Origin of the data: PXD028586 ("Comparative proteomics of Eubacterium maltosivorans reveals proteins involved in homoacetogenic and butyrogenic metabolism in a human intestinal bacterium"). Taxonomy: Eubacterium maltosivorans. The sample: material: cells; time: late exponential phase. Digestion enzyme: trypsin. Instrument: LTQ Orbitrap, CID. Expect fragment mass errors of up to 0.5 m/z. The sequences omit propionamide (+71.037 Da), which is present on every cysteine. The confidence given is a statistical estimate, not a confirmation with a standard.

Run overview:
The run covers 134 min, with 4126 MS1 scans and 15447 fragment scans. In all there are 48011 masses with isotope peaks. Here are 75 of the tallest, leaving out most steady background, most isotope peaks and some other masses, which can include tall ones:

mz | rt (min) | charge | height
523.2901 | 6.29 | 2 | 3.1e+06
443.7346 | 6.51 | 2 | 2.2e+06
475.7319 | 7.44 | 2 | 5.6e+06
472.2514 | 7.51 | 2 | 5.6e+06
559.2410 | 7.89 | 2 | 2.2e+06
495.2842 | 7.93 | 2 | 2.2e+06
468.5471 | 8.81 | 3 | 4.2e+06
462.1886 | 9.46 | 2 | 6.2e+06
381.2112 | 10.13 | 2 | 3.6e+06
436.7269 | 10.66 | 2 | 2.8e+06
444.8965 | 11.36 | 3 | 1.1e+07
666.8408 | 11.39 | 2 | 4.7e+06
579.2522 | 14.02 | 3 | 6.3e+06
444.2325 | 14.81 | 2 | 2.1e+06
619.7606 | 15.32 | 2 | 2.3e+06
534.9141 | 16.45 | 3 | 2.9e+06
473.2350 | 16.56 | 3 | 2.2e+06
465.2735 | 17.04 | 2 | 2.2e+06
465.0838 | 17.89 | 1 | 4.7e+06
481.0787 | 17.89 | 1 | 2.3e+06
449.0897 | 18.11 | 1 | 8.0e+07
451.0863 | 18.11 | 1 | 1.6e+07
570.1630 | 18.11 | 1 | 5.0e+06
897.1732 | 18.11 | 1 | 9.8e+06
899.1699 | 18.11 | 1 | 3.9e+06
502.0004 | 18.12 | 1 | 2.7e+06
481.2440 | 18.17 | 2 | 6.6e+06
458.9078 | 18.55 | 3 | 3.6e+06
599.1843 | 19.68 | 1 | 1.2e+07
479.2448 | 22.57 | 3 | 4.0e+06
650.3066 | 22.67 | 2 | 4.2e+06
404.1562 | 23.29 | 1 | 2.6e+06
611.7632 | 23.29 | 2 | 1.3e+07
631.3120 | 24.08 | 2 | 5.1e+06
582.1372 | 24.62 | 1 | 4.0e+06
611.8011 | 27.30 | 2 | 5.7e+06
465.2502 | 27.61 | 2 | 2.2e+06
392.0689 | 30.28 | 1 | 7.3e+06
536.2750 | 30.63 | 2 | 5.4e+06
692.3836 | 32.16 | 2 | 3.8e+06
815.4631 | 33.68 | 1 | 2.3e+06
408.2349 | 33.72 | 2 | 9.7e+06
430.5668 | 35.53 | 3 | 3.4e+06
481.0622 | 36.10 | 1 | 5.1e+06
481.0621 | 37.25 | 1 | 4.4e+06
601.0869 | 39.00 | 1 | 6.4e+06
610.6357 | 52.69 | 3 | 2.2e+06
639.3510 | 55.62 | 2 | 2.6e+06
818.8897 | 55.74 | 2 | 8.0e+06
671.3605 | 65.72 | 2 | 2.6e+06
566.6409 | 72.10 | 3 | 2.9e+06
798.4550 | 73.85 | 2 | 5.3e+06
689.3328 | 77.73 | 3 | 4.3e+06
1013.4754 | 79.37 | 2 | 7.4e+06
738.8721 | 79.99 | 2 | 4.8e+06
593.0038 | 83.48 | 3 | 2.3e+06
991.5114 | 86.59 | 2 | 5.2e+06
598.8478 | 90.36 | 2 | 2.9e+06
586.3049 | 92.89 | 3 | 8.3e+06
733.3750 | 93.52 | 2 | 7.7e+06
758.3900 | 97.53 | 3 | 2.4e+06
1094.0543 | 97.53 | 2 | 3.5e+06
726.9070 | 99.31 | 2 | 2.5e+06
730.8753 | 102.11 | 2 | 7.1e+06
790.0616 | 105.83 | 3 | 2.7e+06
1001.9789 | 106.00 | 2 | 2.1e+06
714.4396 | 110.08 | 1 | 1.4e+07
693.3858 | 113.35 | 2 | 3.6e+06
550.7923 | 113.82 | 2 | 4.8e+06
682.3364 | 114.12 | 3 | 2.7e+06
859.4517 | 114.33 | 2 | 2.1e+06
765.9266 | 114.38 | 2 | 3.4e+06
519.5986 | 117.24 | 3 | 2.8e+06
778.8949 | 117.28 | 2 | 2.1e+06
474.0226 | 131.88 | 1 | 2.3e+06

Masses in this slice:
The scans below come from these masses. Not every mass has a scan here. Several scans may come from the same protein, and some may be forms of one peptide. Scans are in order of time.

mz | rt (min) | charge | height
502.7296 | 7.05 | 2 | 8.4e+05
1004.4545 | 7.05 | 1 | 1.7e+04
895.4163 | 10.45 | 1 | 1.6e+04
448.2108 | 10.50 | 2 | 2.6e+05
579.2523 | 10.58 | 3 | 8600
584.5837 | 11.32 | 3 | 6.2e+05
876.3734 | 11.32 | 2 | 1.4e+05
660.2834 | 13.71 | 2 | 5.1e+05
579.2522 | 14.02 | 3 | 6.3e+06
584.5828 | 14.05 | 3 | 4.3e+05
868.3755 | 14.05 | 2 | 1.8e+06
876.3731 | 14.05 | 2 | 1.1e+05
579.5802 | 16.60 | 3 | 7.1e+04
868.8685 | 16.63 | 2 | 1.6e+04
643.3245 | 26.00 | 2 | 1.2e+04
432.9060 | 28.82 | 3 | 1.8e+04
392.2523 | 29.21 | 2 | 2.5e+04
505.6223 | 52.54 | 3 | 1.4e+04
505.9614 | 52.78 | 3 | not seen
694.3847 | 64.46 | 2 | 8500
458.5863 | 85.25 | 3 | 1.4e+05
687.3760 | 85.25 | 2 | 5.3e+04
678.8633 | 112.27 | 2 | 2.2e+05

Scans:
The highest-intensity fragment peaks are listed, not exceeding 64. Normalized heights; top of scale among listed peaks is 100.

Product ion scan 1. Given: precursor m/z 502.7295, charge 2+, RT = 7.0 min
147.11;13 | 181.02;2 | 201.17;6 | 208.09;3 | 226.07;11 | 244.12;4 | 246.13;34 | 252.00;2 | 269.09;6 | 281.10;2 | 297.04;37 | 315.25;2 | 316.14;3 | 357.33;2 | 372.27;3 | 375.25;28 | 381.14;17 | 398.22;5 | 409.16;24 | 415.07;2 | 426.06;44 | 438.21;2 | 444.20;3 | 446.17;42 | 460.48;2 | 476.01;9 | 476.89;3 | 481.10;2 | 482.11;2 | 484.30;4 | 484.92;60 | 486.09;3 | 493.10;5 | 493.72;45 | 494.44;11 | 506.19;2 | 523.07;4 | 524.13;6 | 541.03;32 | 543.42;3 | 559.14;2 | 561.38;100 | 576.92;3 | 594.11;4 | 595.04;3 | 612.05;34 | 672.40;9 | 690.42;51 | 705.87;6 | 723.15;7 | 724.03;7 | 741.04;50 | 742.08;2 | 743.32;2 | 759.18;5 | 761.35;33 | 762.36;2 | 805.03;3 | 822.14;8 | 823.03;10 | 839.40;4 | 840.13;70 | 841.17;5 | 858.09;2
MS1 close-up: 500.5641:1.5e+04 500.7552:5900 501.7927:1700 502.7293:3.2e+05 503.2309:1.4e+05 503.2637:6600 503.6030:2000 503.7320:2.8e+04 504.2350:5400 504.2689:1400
Interpretation: ENAEDAEVK - 99%
Assigned peaks:
y5	561.38
y6	690.42
precursor-H2O++	493.72
y4	446.17
b3-H2O	297.04
y2	246.13
y7	761.35
y3	375.25
y7++	381.14
y1	147.11
b2-H2O	226.07
y6-H2O	672.40
b7	759.18
b2	244.12
b4	444.20
y7-H2O	743.32
b5	559.14
y8++	438.21
y7 isotope	762.36

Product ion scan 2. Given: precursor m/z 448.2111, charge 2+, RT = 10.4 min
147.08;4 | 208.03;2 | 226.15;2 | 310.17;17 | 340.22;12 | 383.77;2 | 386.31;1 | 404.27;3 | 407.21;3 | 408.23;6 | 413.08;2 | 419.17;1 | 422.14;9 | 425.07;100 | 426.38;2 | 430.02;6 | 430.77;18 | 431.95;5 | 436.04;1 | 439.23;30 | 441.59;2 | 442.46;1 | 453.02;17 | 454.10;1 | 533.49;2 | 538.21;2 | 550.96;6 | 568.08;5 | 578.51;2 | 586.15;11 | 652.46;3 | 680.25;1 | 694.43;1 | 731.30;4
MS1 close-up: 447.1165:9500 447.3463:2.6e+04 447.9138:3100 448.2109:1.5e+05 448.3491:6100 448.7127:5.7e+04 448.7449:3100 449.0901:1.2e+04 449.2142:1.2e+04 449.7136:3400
Interpretation: ENNIDYK - 99%
Assigned peaks:
y3	425.07
precursor-H2O++	439.23
b4-H2O	453.02
y2	310.17
b3-H2O	340.22
b5	586.15
y3-NH3	408.23
b6-H2O	731.30
y1	147.08
y3-H2O	407.21
b2-H2O	226.15
y4	538.21
y6++	383.77

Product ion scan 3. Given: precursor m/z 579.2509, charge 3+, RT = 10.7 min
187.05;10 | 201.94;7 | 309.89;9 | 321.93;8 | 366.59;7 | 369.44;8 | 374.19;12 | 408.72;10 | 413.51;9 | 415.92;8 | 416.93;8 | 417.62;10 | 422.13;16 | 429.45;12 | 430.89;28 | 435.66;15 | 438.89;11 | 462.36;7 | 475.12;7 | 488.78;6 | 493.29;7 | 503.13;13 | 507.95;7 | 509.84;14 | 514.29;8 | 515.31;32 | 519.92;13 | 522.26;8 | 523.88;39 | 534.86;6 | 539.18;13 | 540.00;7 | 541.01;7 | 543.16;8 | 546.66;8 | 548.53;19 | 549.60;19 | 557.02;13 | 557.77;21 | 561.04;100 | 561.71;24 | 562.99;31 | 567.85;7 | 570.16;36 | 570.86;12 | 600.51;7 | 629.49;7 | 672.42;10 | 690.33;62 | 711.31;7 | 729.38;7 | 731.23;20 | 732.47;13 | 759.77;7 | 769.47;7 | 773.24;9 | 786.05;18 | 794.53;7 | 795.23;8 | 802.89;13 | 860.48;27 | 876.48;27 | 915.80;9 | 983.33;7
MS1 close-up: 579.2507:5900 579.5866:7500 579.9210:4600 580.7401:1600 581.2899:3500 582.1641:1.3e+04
Interpretation: MERENAEDAEVKDAE - 99%
Assigned peaks:
y5	561.04
y6	690.33
b9++	523.88
b7++	430.89
b7	860.48
y8	876.48
b6	731.23
b14-H2O++	786.05
y10++	539.18
y9++	503.13
y14++	802.89
y8++	438.89
y6-H2O	672.42
y4	462.36

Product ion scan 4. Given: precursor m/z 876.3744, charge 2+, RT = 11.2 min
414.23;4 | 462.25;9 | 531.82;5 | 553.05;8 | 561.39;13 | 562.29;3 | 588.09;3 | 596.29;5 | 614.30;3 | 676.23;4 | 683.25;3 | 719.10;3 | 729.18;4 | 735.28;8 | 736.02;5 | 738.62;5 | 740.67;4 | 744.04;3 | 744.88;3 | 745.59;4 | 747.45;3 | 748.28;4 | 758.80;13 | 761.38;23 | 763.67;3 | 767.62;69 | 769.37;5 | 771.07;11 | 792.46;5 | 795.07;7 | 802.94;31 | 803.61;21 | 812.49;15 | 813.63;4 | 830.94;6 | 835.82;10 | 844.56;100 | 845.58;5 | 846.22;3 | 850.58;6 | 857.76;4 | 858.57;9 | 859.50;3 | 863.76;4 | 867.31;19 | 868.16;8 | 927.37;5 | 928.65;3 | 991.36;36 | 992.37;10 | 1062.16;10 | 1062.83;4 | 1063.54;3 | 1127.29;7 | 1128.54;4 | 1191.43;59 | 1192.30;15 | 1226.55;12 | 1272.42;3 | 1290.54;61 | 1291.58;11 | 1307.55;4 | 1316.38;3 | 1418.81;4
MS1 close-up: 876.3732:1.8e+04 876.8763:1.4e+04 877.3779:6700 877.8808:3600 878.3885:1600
Relative to scan 3, this peptide measures about 16.00 Da heavier. Recurring here: scan 3's y4 and y5. Moved by the same mass: scan 3's b6 to 747.45.
Interpretation: M(+15.99)ERENAEDAEVKDAE - 99%
Assigned peaks:
b13++	767.62
b11	1290.54
b10	1191.43
b8	991.36
y14++ or b14++	802.94
y7	761.38
precursor-H2O++	867.31
b10 isotope	1192.30
y5	561.39
b11 isotope	1291.58
b8 isotope	992.37
y4	462.25
b5	676.23
b6	747.45

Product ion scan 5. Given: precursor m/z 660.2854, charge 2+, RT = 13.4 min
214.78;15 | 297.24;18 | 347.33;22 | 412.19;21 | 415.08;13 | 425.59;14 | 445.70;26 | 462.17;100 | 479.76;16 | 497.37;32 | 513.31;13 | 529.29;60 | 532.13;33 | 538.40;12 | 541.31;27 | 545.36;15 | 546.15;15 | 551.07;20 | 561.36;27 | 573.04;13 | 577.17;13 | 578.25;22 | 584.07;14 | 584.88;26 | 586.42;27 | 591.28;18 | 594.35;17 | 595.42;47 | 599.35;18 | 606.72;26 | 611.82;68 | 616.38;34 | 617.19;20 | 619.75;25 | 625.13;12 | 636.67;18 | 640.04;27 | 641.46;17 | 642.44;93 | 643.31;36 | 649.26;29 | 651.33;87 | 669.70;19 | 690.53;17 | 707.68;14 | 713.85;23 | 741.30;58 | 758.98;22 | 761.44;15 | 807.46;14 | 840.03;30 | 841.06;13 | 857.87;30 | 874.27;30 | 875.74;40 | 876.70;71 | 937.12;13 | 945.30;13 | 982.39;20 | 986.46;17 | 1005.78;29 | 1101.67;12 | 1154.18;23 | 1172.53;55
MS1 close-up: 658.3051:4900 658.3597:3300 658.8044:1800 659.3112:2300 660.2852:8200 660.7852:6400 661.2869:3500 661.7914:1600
Compared with scan 1, this peptide measures about 315.11 Da heavier. Moved by the same mass: scan 1's y1 to 462.17 (y4 here), y2 to 561.36 (y5 here), y3 to 690.53 (y6 here), y4 to 761.44 (y7 here), y5 to 876.70 (y8 here).
Interpretation: ENAEDAEVKDAE - 99%
Assigned peaks:
y4	462.17
precursor-H2O++	651.33
y8	876.70
b7-H2O	741.30
b11	1172.53
y5	561.36
b5-H2O	541.31
b3-H2O	297.24
y6	690.53
b9	986.46
y7	761.44
b10	1101.67

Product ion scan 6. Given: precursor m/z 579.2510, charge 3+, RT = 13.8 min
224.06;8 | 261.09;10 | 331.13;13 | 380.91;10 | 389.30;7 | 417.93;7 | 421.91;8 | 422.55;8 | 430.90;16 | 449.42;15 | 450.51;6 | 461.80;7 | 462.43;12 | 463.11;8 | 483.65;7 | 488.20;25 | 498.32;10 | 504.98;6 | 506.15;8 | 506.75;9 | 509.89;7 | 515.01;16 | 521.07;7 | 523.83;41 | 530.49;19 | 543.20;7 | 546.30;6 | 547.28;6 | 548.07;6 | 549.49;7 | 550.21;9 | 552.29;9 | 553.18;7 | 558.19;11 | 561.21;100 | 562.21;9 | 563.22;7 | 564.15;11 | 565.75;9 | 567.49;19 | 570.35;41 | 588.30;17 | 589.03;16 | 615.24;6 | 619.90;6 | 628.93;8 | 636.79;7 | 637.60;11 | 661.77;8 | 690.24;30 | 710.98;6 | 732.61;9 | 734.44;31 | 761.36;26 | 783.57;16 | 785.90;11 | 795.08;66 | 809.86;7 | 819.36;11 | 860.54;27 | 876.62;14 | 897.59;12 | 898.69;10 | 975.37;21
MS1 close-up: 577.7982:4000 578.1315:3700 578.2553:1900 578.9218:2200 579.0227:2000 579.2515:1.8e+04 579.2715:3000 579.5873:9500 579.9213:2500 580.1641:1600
Same precursor as scan 3, but 3 min later. Recurring here: that scan's b7, b7++, b9++, y5 and y6.
Interpretation: MERENAEDAEVKDAE - 99%
Assigned peaks:
y5	561.21
b14++	795.08
b9++	523.83
y6	690.24
b7	860.54
y7	761.36
b8++	488.20
b8	975.37
b10++	588.30
b7++	430.90
y4 or b12-H2O+++	462.43
b14-H2O++	785.90
b2	261.09
y5 isotope	562.21
b13+++	506.75
a3	389.30
y5-H2O	543.20
b4	546.30

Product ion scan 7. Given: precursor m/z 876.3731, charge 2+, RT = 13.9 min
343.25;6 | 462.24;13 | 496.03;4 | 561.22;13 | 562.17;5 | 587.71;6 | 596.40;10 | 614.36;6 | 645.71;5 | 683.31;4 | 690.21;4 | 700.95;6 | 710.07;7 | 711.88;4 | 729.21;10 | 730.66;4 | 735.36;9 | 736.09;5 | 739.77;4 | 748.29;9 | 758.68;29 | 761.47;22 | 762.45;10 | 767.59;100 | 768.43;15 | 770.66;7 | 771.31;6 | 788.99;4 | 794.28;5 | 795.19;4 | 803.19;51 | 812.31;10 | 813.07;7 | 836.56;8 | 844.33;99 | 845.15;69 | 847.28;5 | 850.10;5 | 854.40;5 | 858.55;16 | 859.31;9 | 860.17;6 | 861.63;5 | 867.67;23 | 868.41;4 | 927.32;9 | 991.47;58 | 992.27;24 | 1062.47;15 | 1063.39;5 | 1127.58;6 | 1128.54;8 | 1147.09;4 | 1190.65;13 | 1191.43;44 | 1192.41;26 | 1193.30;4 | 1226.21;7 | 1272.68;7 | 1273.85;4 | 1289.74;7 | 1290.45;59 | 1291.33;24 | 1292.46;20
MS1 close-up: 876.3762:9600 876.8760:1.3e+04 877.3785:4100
Same precursor as scan 4, but 3 min later. The peaks in common include scan 4's b8, b10, b11, b13++, y4, y5 and y7.
Interpretation: M(+15.99)ERENAEDAEVKDAE - 99%
Assigned peaks:
b13++	767.59
b11	1290.45
b8	991.47
y14++ or b14++	803.19
b10	1191.43
b10 isotope	1192.41
b8 isotope	992.27
b11 isotope	1291.33
precursor-H2O++	867.67
y7	761.47
b7-H2O or y8-H2O	858.55
b9	1062.47
y5	561.22
y4	462.24
y11	1190.65
b6-H2O	729.21
y7 isotope	762.45
b11-H2O	1272.68
b9 isotope	1063.39
y6	690.21
b11-H2O isotope	1273.85

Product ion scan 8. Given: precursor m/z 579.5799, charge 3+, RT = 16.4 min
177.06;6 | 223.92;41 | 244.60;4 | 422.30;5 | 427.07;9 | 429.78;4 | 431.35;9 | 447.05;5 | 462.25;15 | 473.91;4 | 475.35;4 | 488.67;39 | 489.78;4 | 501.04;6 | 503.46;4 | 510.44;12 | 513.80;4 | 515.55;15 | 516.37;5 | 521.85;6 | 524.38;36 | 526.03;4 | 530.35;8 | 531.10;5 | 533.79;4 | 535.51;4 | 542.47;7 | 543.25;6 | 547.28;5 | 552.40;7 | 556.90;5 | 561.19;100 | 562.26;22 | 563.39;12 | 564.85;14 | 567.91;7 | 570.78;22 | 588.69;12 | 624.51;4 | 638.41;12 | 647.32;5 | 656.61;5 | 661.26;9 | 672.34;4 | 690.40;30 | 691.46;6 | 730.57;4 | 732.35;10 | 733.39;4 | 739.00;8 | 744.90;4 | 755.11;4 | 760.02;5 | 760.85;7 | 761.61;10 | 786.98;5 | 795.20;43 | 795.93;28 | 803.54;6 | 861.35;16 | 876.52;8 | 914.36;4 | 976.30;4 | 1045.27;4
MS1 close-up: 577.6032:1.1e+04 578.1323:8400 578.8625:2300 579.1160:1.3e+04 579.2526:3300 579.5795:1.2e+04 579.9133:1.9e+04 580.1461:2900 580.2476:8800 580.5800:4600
Compared with scan 6, this peptide measures about 0.99 Da heavier. Recurring here: that scan's b7++, b8++, b10++, b14++, y5 and y6.
Interpretation: MEREN(+0.98)AEDAEVKDAE - 90%
Assigned peaks:
y5	561.19
b14++	795.20
b8++	488.67
b9++	524.38
y6	690.40
y5 isotope	562.26
b7	861.35
b9-H2O++ or b9-NH3++	515.55
y4	462.25
b10++	588.69
b11++	638.41
b6	732.35
b5	661.26
b7++	431.35
y8	876.52
y13++	739.00
y14++	803.54
y6 isotope	691.46
b13++	760.02
y6-H2O	672.34
y9++	503.46
b6 isotope	733.39

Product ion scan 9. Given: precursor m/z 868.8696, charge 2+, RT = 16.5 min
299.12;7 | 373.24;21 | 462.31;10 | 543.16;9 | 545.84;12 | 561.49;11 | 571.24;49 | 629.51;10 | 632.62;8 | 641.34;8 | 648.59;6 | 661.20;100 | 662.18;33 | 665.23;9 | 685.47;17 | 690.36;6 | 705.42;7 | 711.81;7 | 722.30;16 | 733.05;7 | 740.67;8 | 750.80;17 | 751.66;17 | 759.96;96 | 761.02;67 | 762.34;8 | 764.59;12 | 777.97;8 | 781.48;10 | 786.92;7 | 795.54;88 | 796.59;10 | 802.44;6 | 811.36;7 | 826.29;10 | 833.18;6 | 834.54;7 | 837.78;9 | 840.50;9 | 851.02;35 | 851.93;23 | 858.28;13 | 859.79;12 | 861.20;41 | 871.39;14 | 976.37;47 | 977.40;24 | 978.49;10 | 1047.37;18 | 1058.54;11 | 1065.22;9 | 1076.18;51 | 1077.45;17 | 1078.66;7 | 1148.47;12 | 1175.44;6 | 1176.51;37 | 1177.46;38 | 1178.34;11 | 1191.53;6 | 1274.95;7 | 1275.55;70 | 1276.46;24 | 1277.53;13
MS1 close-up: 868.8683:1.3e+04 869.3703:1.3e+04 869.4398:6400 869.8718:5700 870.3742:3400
Same neutral mass as scan 8, at another charge and at about the same time. Shared peaks include scan 8's b5, b7, b13++, b14++, y4, y5 and y6.
Interpretation: MEREN(+0.98)AEDAEVKDAE - 98%
Assigned peaks:
b5	661.20
b13++	759.96
b14++	795.54
b11	1275.55
y10	1076.18
b8	976.37
b7	861.20
b10	1176.51
b5 isotope	662.18
b11 isotope	1276.46
b8 isotope	977.40
b9	1047.37
y8-H2O	858.28
precursor-H2O++	859.79
y5	561.49
y4	462.31
y5-H2O	543.16
y6	690.36
y11	1191.53
a7	833.18

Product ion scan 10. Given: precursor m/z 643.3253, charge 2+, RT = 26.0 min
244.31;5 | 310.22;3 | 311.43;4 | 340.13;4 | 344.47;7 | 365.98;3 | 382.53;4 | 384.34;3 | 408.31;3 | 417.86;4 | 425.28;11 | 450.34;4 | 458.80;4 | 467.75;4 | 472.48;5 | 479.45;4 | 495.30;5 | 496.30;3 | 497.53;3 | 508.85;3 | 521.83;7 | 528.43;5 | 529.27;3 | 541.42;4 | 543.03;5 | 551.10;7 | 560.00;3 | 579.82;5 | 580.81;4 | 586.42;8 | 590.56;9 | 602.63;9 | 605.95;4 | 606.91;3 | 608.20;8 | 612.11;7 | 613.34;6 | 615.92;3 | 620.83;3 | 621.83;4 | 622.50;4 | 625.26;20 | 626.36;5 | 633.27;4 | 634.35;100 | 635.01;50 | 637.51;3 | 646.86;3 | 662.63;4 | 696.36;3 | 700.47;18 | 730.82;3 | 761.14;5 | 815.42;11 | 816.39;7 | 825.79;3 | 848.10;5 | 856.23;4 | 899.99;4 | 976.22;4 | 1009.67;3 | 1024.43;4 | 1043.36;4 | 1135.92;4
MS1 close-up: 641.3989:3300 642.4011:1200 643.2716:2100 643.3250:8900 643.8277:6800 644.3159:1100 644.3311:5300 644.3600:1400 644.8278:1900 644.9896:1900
Against scan 2, the neutral mass is about 390.23 Da heavier. Shared peaks include scan 2's b5 and y2. Shifted by that mass: scan 2's y3 to 815.42 (y6 here).
Interpretation: ENNIDYKVYK - 90%
Assigned peaks:
precursor-H2O++	634.35
y5	700.47
y6	815.42
b5	586.42
y6 isotope	816.39
b2	244.31
b3-H2O	340.13
y2	310.22

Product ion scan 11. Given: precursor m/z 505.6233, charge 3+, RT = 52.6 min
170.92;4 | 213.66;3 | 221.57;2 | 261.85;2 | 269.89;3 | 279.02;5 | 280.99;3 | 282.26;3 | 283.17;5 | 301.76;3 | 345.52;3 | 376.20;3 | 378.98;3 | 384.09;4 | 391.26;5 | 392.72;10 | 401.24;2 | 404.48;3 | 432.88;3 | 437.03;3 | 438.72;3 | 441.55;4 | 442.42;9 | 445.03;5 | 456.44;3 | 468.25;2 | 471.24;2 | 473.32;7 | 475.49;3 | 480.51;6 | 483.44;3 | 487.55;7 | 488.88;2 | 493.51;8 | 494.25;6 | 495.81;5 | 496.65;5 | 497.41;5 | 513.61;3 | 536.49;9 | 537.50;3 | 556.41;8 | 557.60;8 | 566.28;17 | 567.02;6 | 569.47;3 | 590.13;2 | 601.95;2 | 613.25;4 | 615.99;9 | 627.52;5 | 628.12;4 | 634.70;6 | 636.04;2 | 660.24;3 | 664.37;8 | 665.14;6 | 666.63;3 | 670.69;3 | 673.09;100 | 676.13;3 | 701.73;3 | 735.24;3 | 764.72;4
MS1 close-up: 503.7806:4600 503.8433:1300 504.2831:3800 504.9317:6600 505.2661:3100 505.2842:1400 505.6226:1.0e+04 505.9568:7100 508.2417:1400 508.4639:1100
Interpretation: unassigned

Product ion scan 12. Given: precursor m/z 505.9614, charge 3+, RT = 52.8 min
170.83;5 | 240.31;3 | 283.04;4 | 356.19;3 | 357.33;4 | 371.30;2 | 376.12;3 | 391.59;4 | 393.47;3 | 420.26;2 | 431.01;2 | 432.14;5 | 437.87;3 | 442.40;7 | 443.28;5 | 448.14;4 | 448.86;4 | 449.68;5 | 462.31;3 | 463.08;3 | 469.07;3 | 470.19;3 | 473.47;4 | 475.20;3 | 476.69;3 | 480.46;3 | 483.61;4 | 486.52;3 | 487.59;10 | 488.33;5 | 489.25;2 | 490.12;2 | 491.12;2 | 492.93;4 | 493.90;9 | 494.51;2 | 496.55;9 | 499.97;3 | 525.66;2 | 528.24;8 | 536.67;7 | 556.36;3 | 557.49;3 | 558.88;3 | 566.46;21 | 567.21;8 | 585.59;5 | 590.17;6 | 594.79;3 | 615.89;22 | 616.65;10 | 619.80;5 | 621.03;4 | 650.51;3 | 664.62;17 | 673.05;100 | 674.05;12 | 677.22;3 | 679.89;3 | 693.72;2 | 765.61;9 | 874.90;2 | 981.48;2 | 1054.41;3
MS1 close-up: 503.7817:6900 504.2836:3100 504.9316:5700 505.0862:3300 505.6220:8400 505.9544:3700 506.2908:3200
Interpretation: GLNVEEVTELRKK picked at isotope +1 - 80%; alternatively something unlisted - 20%
Assigned peaks:
y11++	673.05
y10++	615.89
y9++	566.46

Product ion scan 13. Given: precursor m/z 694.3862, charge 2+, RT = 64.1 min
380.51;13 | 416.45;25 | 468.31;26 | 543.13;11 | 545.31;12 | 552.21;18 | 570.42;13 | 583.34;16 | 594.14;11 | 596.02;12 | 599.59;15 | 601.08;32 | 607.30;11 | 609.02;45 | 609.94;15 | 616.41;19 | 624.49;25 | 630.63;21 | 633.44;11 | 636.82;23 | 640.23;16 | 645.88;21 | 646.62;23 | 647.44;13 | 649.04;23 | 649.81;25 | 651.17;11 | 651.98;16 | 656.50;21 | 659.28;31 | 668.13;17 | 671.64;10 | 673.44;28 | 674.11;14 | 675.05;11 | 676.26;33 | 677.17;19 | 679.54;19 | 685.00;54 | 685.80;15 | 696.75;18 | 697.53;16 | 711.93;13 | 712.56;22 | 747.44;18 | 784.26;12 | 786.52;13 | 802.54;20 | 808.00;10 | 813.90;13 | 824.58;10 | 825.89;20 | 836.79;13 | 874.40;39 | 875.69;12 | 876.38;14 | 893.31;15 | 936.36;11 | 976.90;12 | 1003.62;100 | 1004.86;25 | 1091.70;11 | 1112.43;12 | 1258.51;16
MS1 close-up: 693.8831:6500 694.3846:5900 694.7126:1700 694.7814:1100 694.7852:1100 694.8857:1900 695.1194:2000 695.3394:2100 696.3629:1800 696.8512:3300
Interpretation: GLNVEEVTELRK picked at isotope +1 - 99%
Assigned peaks:
y8	1003.62
precursor-H2O++	685.00
y10++	609.02
y7	874.40
y3	416.45
y5	646.62
y5 isotope	647.44
y4	545.31
b8-H2O	824.58

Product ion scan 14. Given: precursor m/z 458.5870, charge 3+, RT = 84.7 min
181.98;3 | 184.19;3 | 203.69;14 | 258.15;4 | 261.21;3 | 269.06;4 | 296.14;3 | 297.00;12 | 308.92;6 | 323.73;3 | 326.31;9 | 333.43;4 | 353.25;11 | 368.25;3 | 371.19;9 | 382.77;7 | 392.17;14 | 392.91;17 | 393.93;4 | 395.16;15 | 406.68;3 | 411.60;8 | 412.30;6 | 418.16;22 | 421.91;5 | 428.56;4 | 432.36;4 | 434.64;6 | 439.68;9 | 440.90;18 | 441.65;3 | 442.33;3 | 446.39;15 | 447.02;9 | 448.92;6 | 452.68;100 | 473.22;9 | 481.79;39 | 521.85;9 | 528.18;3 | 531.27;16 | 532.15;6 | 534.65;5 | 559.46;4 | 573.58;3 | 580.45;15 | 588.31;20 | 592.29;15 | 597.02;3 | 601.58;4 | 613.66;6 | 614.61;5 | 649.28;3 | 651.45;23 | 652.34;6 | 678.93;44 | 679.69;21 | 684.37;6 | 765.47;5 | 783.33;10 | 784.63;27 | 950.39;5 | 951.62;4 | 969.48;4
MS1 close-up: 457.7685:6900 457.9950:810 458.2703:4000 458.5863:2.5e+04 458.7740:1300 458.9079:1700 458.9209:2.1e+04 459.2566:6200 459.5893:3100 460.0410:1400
Interpretation: QAIVQEIADKMK - 99%
Assigned peaks:
precursor-H2O+++	452.68
y8++	481.79
y7++ or b8-H2O++	418.16
y10++	588.31
y9++	531.27
b4-NH3	395.16
y5	592.29
y3++	203.69
b7++ or y10+++	392.17
y5++	297.00
y6++	353.25
b6-H2O++	326.31
b4	412.30
b3-NH3	296.14

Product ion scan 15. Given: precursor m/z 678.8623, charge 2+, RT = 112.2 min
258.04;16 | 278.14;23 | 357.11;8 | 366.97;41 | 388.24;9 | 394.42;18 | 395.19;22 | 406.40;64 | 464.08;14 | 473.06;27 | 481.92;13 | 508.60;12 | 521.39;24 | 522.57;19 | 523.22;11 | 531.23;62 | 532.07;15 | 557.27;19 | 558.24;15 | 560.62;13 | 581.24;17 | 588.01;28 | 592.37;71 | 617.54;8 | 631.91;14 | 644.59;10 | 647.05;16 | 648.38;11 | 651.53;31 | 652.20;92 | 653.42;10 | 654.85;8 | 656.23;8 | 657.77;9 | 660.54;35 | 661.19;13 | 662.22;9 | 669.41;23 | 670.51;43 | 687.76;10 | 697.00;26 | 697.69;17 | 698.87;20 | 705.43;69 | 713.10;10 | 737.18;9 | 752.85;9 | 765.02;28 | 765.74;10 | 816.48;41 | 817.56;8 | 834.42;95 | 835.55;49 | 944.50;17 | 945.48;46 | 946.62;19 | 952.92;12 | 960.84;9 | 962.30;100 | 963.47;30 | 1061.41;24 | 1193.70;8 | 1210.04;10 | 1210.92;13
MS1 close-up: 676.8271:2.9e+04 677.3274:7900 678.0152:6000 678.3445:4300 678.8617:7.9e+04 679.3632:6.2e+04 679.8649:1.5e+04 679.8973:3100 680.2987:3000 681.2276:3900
Against scan 14, this peptide measures about 17.03 Da lighter. Recurring here: scan 14's y5, y8++, y9++ and y10++. Shifted by that mass: scan 14's b4 to 395.19.
Interpretation: (-17.03)-QAIVQEIADKMK - 99%
Assigned peaks:
y8	962.30
y7	834.42
b6	652.20
y5	592.37
y6	705.43
y3	406.40
y9++	531.23
y7 isotope	835.55
y8 isotope	963.47
y10++	588.01
y4	521.39
y9 or b10-H2O	1061.41
y2 or b3-H2O	278.14
b4	395.19
y8-H2O	944.50
y8++	481.92
b5	523.22
y3-H2O	388.24

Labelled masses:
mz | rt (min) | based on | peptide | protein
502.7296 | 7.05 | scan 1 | ENAEDAEVK | Aspartyl beta-hydroxylase (A0A4P9CAE0)
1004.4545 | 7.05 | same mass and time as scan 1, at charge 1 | ENAEDAEVK | Aspartyl beta-hydroxylase (A0A4P9CAE0)
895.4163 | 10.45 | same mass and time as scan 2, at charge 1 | ENNIDYK | rplJ
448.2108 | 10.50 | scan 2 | ENNIDYK | rplJ
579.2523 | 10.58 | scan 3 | MERENAEDAEVKDAE | Aspartyl beta-hydroxylase (A0A4P9CAE0)
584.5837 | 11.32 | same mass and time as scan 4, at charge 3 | M(+15.99)ERENAEDAEVKDAE | Aspartyl beta-hydroxylase (A0A4P9CAE0)
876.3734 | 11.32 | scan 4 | M(+15.99)ERENAEDAEVKDAE | Aspartyl beta-hydroxylase (A0A4P9CAE0)
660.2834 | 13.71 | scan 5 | ENAEDAEVKDAE | Aspartyl beta-hydroxylase (A0A4P9CAE0)
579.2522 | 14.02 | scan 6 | MERENAEDAEVKDAE | Aspartyl beta-hydroxylase (A0A4P9CAE0)
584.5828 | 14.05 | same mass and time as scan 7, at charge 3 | M(+15.99)ERENAEDAEVKDAE | Aspartyl beta-hydroxylase (A0A4P9CAE0)
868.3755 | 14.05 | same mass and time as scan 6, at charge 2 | MERENAEDAEVKDAE | Aspartyl beta-hydroxylase (A0A4P9CAE0)
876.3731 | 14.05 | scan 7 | M(+15.99)ERENAEDAEVKDAE | Aspartyl beta-hydroxylase (A0A4P9CAE0)
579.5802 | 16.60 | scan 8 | MEREN(+0.98)AEDAEVKDAE | Aspartyl beta-hydroxylase (A0A4P9CAE0)
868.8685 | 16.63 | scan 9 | MEREN(+0.98)AEDAEVKDAE | Aspartyl beta-hydroxylase (A0A4P9CAE0)
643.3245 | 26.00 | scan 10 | ENNIDYKVYK | rplJ
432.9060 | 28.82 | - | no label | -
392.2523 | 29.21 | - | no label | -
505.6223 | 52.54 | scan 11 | no label | -
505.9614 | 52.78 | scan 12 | GLNVEEVTELRKK picked at isotope +1 (uncertain) | rplJ, if the peptide is right
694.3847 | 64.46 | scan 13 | GLNVEEVTELRK picked at isotope +1 | rplJ
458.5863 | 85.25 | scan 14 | QAIVQEIADKMK | rplJ
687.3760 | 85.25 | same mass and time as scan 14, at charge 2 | QAIVQEIADKMK | rplJ
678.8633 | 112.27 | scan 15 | (-17.03)-QAIVQEIADKMK | rplJ

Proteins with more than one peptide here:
- Scans 1, 3, 4, 5, 6, 7, 8 and 9: 3 peptides of Aspartyl beta-hydroxylase (CPZ25_014835, A0A4P9CAE0). These scans cover residues 101-115 of its 115 residues.
- Scans 2, 10, 13, 14 and 15: 4 peptides of Large ribosomal subunit protein uL10 (rplJ, A0A4P9CED3). These scans cover residues 8-19, 31-42 and 46-55 of its 175 residues. Scan 12 may belong here too.